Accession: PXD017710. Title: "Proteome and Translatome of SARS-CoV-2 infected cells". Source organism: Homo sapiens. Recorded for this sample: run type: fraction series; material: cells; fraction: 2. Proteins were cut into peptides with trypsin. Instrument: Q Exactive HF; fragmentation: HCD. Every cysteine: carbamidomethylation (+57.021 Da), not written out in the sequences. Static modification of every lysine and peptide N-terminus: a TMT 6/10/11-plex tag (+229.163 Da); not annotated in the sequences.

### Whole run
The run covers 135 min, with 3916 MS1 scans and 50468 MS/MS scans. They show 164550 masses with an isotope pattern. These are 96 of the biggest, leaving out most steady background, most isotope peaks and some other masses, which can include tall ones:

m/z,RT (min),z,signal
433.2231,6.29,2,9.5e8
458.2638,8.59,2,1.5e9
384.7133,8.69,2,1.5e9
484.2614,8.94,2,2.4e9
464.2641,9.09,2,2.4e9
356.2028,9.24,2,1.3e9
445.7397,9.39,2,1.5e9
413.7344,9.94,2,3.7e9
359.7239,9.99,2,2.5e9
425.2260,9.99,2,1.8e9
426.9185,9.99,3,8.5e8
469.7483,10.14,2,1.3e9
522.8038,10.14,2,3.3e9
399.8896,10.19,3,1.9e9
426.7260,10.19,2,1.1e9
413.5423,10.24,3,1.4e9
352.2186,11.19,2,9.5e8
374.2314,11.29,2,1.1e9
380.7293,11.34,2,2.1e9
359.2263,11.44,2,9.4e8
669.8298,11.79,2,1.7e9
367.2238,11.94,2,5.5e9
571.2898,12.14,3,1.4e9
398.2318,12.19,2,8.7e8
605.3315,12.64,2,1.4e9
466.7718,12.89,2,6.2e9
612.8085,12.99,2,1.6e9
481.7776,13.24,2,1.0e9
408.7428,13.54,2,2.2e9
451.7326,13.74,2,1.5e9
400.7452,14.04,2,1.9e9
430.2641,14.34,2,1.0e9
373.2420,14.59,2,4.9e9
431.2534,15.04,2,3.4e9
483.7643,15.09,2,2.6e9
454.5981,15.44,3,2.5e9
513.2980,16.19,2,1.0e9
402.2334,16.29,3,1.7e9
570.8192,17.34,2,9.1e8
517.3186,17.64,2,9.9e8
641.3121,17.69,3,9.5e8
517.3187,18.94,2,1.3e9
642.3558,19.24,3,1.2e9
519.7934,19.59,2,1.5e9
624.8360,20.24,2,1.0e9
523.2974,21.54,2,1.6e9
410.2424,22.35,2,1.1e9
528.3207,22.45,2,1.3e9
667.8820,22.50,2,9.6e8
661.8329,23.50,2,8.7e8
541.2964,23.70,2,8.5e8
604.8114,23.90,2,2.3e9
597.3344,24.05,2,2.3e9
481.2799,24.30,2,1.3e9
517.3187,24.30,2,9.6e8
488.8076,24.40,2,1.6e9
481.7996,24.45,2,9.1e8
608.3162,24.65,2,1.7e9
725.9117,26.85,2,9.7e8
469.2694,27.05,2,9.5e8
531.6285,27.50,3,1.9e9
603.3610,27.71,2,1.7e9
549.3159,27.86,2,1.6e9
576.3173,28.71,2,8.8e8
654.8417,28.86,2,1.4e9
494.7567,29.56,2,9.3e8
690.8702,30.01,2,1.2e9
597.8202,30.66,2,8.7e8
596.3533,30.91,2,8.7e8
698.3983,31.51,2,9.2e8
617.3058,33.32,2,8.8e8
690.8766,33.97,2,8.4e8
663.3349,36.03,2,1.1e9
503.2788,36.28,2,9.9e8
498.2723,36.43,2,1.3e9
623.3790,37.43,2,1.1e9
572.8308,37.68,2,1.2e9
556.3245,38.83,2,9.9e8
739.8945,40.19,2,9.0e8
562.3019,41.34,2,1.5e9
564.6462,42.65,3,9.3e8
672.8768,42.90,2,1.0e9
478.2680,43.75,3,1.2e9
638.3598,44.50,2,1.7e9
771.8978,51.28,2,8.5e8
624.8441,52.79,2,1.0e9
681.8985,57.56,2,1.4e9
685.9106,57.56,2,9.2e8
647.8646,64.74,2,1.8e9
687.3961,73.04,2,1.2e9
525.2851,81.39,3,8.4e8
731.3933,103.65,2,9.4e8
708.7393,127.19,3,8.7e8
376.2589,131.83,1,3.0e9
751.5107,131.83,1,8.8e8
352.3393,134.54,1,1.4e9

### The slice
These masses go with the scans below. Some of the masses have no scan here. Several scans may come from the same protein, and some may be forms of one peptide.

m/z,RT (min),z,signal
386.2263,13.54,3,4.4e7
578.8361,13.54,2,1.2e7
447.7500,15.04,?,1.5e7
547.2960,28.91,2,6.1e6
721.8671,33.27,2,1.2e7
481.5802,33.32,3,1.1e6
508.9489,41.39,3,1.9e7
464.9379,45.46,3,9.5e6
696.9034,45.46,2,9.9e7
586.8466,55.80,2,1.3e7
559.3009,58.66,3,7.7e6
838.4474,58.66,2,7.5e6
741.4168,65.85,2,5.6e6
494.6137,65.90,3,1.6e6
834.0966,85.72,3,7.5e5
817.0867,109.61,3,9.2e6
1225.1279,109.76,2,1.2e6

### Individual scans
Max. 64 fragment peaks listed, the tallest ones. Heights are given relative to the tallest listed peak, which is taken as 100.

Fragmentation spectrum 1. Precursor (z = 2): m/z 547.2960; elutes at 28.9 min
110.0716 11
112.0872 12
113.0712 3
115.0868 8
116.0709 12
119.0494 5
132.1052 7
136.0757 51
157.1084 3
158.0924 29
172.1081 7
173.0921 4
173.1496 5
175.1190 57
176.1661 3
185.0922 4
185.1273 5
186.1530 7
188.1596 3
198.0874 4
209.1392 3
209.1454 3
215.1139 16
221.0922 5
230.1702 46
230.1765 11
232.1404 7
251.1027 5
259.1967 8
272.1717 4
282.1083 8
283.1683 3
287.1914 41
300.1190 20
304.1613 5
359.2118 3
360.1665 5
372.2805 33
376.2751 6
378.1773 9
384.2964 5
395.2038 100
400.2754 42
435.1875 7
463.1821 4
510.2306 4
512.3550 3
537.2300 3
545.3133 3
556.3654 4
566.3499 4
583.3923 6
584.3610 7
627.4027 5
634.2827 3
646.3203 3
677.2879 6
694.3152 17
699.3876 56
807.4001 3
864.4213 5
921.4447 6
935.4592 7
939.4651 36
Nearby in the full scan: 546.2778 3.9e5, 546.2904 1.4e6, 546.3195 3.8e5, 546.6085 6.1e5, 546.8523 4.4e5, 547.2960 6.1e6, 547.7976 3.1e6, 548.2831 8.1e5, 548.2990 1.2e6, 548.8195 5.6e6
What each peak is: y1 (175.1190), y2 (232.1404), y3 (395.2038), y4 (510.2306), y6 (694.3152), y7 (807.4001), b1 (287.1914), b2 (400.2754), b4 (584.3610), b5 (699.3876), y1-H2O (157.1084), y1-NH3 (158.0924), y2-NH3 (215.1139), y3-NH3 (378.1773), y6-NH3 (677.2879), b4-H2O (566.3499), a1 (259.1967), a2 (372.2805), a4 (556.3654), internal PS (185.0922), internal YG (221.0922), internal PSD-H2O (282.1083), internal PSD (300.1190), internal PSDY (463.1821), imm. R-NH3 (112.0872), imm. Y (136.0757), intact tag (230.1702)
Best hit: GLPSDYGR
Conf.: confident
Source protein: Phosphatidylinositol 3,4,5-trisphosphate 5-phosphatase 2 (INPPL1, O15357)

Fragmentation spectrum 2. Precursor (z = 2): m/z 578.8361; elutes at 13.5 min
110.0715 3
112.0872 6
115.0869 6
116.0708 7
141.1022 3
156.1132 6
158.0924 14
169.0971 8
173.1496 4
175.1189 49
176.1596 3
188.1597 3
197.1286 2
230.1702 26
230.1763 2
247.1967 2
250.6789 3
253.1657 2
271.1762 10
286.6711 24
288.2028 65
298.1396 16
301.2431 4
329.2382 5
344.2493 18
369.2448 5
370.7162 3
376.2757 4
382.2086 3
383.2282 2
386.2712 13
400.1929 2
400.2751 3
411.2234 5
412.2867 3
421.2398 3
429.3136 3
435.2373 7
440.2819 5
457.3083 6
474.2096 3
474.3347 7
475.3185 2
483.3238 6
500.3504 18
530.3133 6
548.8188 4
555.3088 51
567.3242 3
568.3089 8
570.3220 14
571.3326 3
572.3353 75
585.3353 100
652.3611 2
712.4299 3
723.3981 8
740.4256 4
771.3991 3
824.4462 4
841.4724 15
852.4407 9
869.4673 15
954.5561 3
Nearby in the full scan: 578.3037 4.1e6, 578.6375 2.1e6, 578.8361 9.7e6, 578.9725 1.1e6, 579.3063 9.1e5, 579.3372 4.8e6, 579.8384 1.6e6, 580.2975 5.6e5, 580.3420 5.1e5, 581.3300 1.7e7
What each peak is: y1 (175.1189), y2 (288.2028), y5 (585.3353), y7 (771.3991), b1 (386.2712), b2 (457.3083), b3 (572.3353), b5 (740.4256), b5^2 (370.7162), b6 (869.4673), b6^2 (435.2373), y1-NH3 (158.0924), y2-NH3 (271.1762), y5-H2O (567.3242), y5-NH3 (568.3089), b2-NH3 (440.2819), b3-NH3 (555.3088), b4-NH3 (652.3611), b5-NH3 (723.3981), b6-NH3 (852.4407), a2 (429.3136), a5 (712.4299), a6 (841.4724), p-NH3^2 (570.3220), internal PA-CO (141.1022), internal PA (169.0971), internal PAE (298.1396), internal PAEL (411.2234), imm. R-NH3 (112.0872), intact tag (230.1702)
Best hit: RADPAELR
Conf.: confident
Source protein: Electrogenic aspartate/glutamate antiporter SLC25A13, mitochondrial (SLC25A13, Q9UJS0)

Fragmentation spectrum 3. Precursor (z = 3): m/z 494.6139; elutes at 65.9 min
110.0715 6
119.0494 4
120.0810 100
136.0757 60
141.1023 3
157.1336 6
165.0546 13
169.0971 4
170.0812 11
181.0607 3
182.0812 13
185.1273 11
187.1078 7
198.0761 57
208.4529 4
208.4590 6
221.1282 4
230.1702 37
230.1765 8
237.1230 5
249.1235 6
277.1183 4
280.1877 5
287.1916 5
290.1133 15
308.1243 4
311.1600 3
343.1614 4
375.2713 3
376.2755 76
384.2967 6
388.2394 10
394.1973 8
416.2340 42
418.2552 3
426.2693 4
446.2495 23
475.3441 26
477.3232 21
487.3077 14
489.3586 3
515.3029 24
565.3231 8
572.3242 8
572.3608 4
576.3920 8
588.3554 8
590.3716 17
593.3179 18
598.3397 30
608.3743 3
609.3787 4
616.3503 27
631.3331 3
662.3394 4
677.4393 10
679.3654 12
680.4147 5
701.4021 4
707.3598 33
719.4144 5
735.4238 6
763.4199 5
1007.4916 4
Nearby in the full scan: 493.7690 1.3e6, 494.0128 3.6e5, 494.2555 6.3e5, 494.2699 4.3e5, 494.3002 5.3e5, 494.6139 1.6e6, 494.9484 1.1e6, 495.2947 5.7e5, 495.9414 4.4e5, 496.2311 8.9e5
What each peak is: y1 (376.2755), y2 (475.3441), y3 (590.3716), y4 (719.4144), b1 (287.1916), b2 (416.2340), b3 (515.3029), b4 (616.3503), b5 (763.4199), b7 (1007.4916), y3-H2O (572.3608), y4-H2O (701.4021), b4-H2O (598.3397), a2 (388.2394), a3 (487.3077), a4 (588.3554), a5 (735.4238), internal TF-CO (221.1282), internal TF (249.1235), internal FE (277.1183), imm. F (120.0810), intact tag (230.1702)
Best hit: GEVTFEDVK
Conf.: confident
Source protein: Electrogenic aspartate/glutamate antiporter SLC25A13, mitochondrial (SLC25A13, Q9UJS0)

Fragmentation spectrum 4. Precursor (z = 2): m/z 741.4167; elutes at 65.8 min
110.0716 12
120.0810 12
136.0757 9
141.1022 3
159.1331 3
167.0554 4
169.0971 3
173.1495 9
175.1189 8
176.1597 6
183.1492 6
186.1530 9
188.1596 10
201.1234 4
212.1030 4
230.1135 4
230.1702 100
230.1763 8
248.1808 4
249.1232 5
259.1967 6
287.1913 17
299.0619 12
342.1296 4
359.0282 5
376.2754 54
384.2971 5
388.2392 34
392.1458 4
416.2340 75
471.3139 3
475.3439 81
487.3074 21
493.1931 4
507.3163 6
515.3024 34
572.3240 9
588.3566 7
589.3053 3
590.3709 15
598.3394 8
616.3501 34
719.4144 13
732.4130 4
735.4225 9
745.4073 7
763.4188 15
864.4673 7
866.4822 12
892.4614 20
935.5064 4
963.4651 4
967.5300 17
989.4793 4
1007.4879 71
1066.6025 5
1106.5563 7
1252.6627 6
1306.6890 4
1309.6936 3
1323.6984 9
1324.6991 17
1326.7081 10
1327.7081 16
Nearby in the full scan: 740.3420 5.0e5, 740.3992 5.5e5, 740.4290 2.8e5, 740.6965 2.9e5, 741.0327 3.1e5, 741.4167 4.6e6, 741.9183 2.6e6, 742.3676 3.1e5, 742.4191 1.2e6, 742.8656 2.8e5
The same neutral mass as scan 3, in a different charge state and at about the same time. Recurring here: that scan's b3, b4, b5, b7, y1, y2, y3 and y4.
What each peak is: y1 (376.2754), y2 (475.3439), y3 (590.3709), y4 (719.4144), y5 (866.4822), y6 (967.5300), y7 (1066.6025), b1 (287.1913), b2 (416.2340), b3 (515.3024), b4 (616.3501), b5 (763.4188), b6 (892.4614), b7 (1007.4879), b8 (1106.5563), b4-H2O (598.3394), b5-H2O (745.4073), b7-H2O (989.4793), a1 (259.1967), a2 (388.2392), a3 (487.3074), a4 (588.3566), a5 (735.4225), a6 (864.4673), p-H2O^2 (732.4130), internal VT (201.1234), internal TF (249.1232), internal FED (392.1458), internal TFED (493.1931), imm. F (120.0810), intact tag (230.1702)
Best hit: GEVTFEDVK
Conf.: confident
Source protein: Electrogenic aspartate/glutamate antiporter SLC25A13, mitochondrial (SLC25A13, Q9UJS0)

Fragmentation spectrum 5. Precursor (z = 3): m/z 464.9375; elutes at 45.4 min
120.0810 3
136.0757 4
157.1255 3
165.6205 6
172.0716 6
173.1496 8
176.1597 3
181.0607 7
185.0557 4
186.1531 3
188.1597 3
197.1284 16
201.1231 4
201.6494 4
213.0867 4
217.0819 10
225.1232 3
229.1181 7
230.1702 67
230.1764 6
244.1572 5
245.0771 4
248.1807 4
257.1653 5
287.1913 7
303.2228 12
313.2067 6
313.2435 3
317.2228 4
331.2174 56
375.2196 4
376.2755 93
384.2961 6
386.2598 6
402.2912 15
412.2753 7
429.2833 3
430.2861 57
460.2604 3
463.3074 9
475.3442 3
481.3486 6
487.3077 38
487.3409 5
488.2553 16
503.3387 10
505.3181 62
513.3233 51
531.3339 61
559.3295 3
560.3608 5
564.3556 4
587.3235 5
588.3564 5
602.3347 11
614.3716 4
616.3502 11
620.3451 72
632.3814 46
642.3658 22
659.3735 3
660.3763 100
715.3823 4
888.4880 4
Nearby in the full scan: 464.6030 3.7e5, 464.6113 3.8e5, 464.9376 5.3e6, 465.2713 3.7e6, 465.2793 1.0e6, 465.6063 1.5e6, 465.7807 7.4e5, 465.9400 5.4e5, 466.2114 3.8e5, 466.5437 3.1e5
What each peak is: y1 (376.2755), y2 (505.3181), y3 (620.3451), b1 (331.2174), b2 (430.2861), b3 (531.3339), b4 (660.3763), b6 (888.4880), y2-H2O (487.3077), y2-H2O^2 (244.1572), y3-H2O (602.3347), b2-H2O (412.2753), b3-H2O (513.3233), b4-H2O (642.3658), a1 (303.2228), a2 (402.2912), a3 (503.3387), a4 (632.3814), internal VT (201.1231), internal DE-CO (217.0819), internal ID (229.1181), internal DE (245.0771), intact tag (230.1702)
Best hit: TVTEIDEK
Conf.: confident
Source protein: Proteasome activator complex subunit 3 (PSME3, P61289)

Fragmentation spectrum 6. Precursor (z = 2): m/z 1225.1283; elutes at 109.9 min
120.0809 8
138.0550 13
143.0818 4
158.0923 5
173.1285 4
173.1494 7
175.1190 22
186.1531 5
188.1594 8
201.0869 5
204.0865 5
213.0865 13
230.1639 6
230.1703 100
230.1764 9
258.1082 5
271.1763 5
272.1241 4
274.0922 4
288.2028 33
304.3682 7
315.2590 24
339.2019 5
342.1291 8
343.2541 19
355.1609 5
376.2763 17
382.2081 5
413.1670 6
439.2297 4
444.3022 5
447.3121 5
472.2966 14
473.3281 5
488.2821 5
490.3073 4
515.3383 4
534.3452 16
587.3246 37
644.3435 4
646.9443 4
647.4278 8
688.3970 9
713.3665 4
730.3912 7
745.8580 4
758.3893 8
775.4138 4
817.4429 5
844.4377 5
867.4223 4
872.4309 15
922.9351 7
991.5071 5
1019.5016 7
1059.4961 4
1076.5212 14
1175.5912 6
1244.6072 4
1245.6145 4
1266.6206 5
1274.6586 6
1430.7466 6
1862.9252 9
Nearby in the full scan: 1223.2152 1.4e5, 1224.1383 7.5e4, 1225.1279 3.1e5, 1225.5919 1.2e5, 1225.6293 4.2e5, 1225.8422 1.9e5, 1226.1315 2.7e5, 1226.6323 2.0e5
What each peak is: y1 (175.1190), y2 (288.2028), y4 (488.2821), y6 (688.3970), y7 (817.4429), y11 (1274.6586), y13 (1430.7466), b1 (343.2541), b2 (472.2966), b3 (587.3246), b4 (644.3435), b5 (758.3893), b6 (872.4309), b7 (1019.5016), b8 (1076.5212), b9 (1175.5912), y1-NH3 (158.0923), y2-NH3 (271.1763), b8-NH3 (1059.4961), b10-H2O (1244.6072), a1 (315.2590), a2 (444.3022), a5 (730.3912), a6 (844.4377), a7 (991.5071), internal AE (201.0869), internal QE (258.1082), imm. F (120.0809), intact tag (230.1703), b10-H2O M+1 (1245.6145)
Best hit: IEDGNNFGVSIQEETVAELR
Conf.: confident
Source protein: Proteasome activator complex subunit 3 (PSME3, P61289)

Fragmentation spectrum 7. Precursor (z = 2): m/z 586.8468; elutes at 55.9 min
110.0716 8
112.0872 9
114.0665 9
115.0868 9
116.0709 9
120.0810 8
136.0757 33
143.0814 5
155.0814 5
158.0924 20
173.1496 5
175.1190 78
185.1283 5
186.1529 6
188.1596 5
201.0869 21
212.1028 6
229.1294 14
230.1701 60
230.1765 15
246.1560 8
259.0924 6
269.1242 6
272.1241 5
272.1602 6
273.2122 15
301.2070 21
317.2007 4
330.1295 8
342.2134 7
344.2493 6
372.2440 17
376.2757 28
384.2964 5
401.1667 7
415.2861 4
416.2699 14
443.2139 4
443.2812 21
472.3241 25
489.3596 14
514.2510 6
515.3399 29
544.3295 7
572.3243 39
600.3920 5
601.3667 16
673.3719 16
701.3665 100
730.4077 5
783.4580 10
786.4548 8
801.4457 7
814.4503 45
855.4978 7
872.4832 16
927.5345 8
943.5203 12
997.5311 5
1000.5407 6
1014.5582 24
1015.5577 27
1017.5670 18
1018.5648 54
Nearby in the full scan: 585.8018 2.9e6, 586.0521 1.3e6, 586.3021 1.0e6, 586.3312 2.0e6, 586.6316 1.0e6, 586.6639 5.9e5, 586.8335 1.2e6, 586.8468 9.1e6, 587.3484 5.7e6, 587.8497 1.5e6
What each peak is: y1 (175.1190), y2 (246.1560), y4 (472.3241), y5 (601.3667), y6 (730.4077), y7 (801.4457), y8 (872.4832), b1 (301.2070), b2 (372.2440), b3 (443.2812), b4 (572.3243), b5 (701.3665), b6 (814.4503), b7 (927.5345), y1-NH3 (158.0924), y2-NH3 (229.1294), y3-NH3 (342.2134), a1 (273.2122), a2 (344.2493), a3 (415.2861), a4 (544.3295), a5 (673.3719), a6 (786.4548), internal AA-CO (115.0868), internal AA (143.0814), internal LA (185.1283), internal AE (201.0869), internal EE (259.0924), internal AAE (272.1241), internal AEE (330.1295), internal AAEE (401.1667), internal AEEL (443.2139), imm. R-NH3 (112.0872), intact tag (230.1701)
Best hit: AAAEELLAR
Conf.: confident
Source protein: Phosphatidylinositol 3,4,5-trisphosphate 5-phosphatase 2 (INPPL1, O15357)

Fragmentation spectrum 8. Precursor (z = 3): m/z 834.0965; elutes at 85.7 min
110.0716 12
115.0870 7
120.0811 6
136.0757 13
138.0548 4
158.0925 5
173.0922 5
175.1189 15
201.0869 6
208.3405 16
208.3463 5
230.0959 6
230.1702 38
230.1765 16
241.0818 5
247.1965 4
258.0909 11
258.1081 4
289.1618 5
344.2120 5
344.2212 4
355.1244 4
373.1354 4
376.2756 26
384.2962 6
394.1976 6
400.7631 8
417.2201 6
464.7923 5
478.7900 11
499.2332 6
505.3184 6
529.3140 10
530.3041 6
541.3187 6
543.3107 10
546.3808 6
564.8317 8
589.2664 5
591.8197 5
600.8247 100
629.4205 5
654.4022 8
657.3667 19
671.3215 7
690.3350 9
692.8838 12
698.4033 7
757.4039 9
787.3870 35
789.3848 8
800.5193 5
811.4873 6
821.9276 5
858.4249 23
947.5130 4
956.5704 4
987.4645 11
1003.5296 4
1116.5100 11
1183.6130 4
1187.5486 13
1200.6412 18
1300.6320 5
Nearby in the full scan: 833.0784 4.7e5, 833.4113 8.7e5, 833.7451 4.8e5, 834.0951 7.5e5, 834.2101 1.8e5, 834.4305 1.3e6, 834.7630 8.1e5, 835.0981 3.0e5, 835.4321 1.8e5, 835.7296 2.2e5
What each peak is: y1 (175.1189), y3 (289.1618), y4 (417.2201), y5 (530.3041), y6 (690.3350), y7 (787.3870), y7^2 (394.1976), y8 (858.4249), y9 (987.4645), y10 (1116.5100), y11 (1187.5486), y12 (1300.6320), b6 (956.5704), b6^2 (478.7900), b7^2 (543.3107), b8 (1200.6412), b8^2 (600.8247), b9^2 (657.3667), b10^2 (692.8838), b11^2 (757.4039), b12^2 (821.9276), y1-NH3 (158.0925), b4-NH3 (698.4033), b5-NH3 (811.4873), b8-NH3 (1183.6130), b8-H2O^2 (591.8197), internal AE-CO (173.0922), internal AE (201.0869), internal PC-CO (230.0959), internal PC (258.0909), internal QE (258.1081), internal QED-H2O (355.1244), internal QED (373.1354), internal PCLQ (499.2332), intact tag (230.1702)
Best hit: IRESIQEDLAEEAPCLQGGR
Conf.: confident
Source protein: Phosphatidylinositol 3,4,5-trisphosphate 5-phosphatase 2 (INPPL1, O15357)

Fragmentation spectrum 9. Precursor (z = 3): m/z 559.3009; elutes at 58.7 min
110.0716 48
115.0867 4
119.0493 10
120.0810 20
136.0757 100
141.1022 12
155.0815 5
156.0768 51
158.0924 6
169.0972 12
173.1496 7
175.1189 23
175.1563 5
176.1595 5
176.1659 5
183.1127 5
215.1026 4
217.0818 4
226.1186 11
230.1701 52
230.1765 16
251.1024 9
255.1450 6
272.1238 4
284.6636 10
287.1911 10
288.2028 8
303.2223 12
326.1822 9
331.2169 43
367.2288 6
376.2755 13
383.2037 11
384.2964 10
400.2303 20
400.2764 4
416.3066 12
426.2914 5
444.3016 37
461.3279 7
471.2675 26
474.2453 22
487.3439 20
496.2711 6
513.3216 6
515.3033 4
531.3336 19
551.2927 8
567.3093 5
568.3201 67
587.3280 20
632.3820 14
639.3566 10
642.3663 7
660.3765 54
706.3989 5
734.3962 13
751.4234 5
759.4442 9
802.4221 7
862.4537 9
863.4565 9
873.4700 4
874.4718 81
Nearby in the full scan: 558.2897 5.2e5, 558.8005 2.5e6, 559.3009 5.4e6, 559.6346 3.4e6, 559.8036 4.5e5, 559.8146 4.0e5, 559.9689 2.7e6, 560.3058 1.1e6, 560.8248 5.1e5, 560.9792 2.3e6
What each peak is: y1 (175.1189), y4 (400.2303), y5 (471.2675), y6 (568.3201), y6^2 (284.6636), y7 (639.3566), y8 (802.4221), b1 (331.2169), b2 (444.3016), b3 (531.3336), b4 (660.3765), b5 (759.4442), b6 (874.4718), y1-NH3 (158.0924), y3-NH3 (326.1822), y4-NH3 (383.2037), y6-NH3 (551.2927), b2-H2O (426.2914), b3-H2O (513.3216), b4-H2O (642.3663), a1 (303.2223), a2 (416.3066), a4 (632.3820), internal AP-CO (141.1022), internal GP (155.0815), internal AP (169.0972), internal VD (215.1026), internal SE (217.0818), internal PAG (226.1186), imm. Y (136.0757), intact tag (230.1701)
Best hit: TLSEVDYAPAGPAR
Conf.: confident
Source protein: Phosphatidylinositol 3,4,5-trisphosphate 5-phosphatase 2 (INPPL1, O15357)

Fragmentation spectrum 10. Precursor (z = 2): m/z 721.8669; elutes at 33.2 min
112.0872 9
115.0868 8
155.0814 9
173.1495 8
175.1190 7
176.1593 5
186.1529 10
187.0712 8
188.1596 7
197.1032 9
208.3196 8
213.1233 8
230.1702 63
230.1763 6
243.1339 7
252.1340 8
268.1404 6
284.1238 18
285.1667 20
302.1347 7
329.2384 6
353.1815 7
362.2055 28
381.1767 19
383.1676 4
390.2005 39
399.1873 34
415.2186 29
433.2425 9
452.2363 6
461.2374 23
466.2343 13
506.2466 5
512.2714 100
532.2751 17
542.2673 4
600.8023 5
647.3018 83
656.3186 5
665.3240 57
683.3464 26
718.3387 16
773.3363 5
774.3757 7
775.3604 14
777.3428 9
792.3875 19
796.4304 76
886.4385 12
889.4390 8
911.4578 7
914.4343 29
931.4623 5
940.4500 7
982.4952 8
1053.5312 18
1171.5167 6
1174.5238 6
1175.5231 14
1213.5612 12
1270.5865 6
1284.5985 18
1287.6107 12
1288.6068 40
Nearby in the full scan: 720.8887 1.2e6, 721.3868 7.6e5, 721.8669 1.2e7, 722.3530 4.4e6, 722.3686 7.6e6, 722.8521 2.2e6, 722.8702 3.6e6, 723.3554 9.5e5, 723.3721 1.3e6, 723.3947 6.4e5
What each peak is: y4 (415.2186), y5 (512.2714), y8 (796.4304), y9 (911.4578), y10 (982.4952), y11 (1053.5312), b1 (390.2005), b2 (461.2374), b3 (532.2751), b4 (647.3018), b5 (718.3387), b6 (775.3604), b7 (931.4623), b7^2 (466.2343), b11^2 (656.3186), y2-H2O (243.1339), b7-NH3 (914.4343), b8-NH3^2 (506.2466), a1 (362.2055), a2 (433.2425), internal PG (155.0814), internal AD (187.0712), internal PPG (252.1340), internal PGE (284.1238), internal AGR (285.1667), internal PPGE (381.1767), imm. R-NH3 (112.0872), intact tag (230.1702)
Best hit: CAADAGRPPGEL
Conf.: confident
Source protein: Inactive C-alpha-formylglycine-generating enzyme 2 (SUMF2, Q8NBJ7)

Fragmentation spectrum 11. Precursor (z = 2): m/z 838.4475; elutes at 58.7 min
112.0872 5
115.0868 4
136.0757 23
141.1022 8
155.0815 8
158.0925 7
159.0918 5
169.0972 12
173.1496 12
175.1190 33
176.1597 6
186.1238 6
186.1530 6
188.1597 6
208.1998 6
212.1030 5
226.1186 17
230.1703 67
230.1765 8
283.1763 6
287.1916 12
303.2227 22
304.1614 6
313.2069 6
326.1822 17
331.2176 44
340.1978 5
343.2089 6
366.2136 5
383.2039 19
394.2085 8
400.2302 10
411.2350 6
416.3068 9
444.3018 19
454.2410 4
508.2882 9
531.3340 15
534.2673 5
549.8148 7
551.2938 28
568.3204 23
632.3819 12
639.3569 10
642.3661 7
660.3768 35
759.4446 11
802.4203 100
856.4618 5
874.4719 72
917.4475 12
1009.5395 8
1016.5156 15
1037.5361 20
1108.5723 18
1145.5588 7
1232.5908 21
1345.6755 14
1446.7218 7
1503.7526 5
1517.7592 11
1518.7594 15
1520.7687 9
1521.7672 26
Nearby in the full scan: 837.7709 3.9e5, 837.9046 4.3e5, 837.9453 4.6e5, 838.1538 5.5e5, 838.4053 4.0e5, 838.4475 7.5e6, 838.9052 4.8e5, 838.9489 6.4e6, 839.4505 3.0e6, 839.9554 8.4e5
The same neutral mass as scan 9, in a different charge state and at about the same time. Shared peaks include scan 9's b4, b5, b6, y1, y4, y6, y7 and y8.
What each peak is: y1 (175.1190), y3 (343.2089), y4 (400.2302), y6 (568.3204), y7 (639.3569), y8 (802.4203), y9 (917.4475), y10 (1016.5156), y11 (1145.5588), y12 (1232.5908), y13 (1345.6755), b1 (331.2176), b2 (444.3018), b3 (531.3340), b4 (660.3768), b5 (759.4446), b6 (874.4719), b7 (1037.5361), b8 (1108.5723), y1-NH3 (158.0925), y3-NH3 (326.1822), y4-NH3 (383.2039), y5-NH3 (454.2410), y6-NH3 (551.2938), b4-H2O (642.3661), b6-H2O (856.4618), a1 (303.2227), a2 (416.3068), a4 (632.3819), a7 (1009.5395), internal AP-CO (141.1022), internal GP (155.0815), internal AP (169.0972), internal PAG (226.1186), internal PAGPA (394.2085), imm. R-NH3 (112.0872), imm. Y (136.0757), intact tag (230.1703)
Best hit: TLSEVDYAPAGPAR
Conf.: confident
Source protein: Phosphatidylinositol 3,4,5-trisphosphate 5-phosphatase 2 (INPPL1, O15357)

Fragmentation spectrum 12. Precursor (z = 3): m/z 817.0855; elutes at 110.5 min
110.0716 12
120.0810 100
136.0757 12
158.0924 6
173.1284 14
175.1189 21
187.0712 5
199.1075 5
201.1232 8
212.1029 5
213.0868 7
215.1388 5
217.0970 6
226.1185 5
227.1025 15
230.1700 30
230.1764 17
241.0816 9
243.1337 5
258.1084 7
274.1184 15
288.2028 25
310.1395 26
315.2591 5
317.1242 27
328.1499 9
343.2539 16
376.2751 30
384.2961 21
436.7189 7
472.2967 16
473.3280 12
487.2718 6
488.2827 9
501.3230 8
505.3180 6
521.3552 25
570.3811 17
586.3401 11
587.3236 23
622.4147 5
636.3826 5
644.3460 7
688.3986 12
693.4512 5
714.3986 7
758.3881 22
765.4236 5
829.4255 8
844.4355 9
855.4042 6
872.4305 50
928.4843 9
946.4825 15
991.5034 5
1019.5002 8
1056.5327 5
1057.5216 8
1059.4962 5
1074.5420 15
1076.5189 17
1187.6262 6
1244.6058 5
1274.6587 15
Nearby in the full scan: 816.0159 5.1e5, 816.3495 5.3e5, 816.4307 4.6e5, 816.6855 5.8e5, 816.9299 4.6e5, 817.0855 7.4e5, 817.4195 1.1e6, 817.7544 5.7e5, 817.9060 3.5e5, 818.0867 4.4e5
The same neutral mass as scan 6, in a different charge state. Recurring here: scan 6's b6, b7, b8, y1, y2, y4, y6 and y11.
What each peak is: y1 (175.1189), y2 (288.2028), y4 (488.2827), y6 (688.3986), y8 (946.4825), y9 (1074.5420), y10 (1187.6262), y11 (1274.6587), b1 (343.2539), b2 (472.2967), b3 (587.3236), b4 (644.3460), b5 (758.3881), b6 (872.4305), b7 (1019.5002), b8 (1076.5189), y1-NH3 (158.0924), y9-H2O (1056.5327), y9-NH3 (1057.5216), b6-NH3 (855.4042), b8-NH3 (1059.4962), b10-H2O (1244.6058), a1 (315.2591), a6 (844.4355), a7 (991.5034), internal SI-CO (173.1284), internal SI (201.1232), internal EL-CO (215.1388), internal EL (243.1337), internal QE (258.1084), imm. F (120.0810), intact tag (230.1700)
Best hit: IEDGNNFGVSIQEETVAELR
Conf.: confident
Source protein: Proteasome activator complex subunit 3 (PSME3, P61289)

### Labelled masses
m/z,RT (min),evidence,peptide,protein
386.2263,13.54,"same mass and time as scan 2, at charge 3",RADPAELR,SLC25A13
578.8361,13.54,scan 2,RADPAELR,SLC25A13
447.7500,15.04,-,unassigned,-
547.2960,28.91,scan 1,GLPSDYGR,INPPL1
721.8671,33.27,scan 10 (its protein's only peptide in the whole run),CAADAGRPPGEL,SUMF2 (rests on one peptide)
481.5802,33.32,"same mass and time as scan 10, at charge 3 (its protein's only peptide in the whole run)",CAADAGRPPGEL,SUMF2 (rests on one peptide)
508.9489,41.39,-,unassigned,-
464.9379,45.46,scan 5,TVTEIDEK,PSME3
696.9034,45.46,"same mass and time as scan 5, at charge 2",TVTEIDEK,PSME3
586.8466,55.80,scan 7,AAAEELLAR,INPPL1
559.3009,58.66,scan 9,TLSEVDYAPAGPAR,INPPL1
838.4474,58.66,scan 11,TLSEVDYAPAGPAR,INPPL1
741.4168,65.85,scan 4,GEVTFEDVK,SLC25A13
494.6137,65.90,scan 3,GEVTFEDVK,SLC25A13
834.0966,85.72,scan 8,IRESIQEDLAEEAPCLQGGR,INPPL1
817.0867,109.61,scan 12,IEDGNNFGVSIQEETVAELR,PSME3
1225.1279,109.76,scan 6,IEDGNNFGVSIQEETVAELR,PSME3

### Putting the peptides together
- Scans 1, 7, 8, 9 and 11: 4 peptides of Phosphatidylinositol 3,4,5-trisphosphate 5-phosphatase 2 (INPPL1, O15357). These scans cover residues 29-37, 1129-1142, 1157-1164 and 1173-1192 of its 1258 residues.
- Scans 2, 3 and 4: 2 peptides of Electrogenic aspartate/glutamate antiporter SLC25A13, mitochondrial (SLC25A13, Q9UJS0). These scans cover residues 11-18 and 105-113 of its 675 residues.
- Scans 5, 6 and 12: 2 peptides of Proteasome activator complex subunit 3 (PSME3, P61289). These scans cover residues 147-166 and 205-212 of its 254 residues.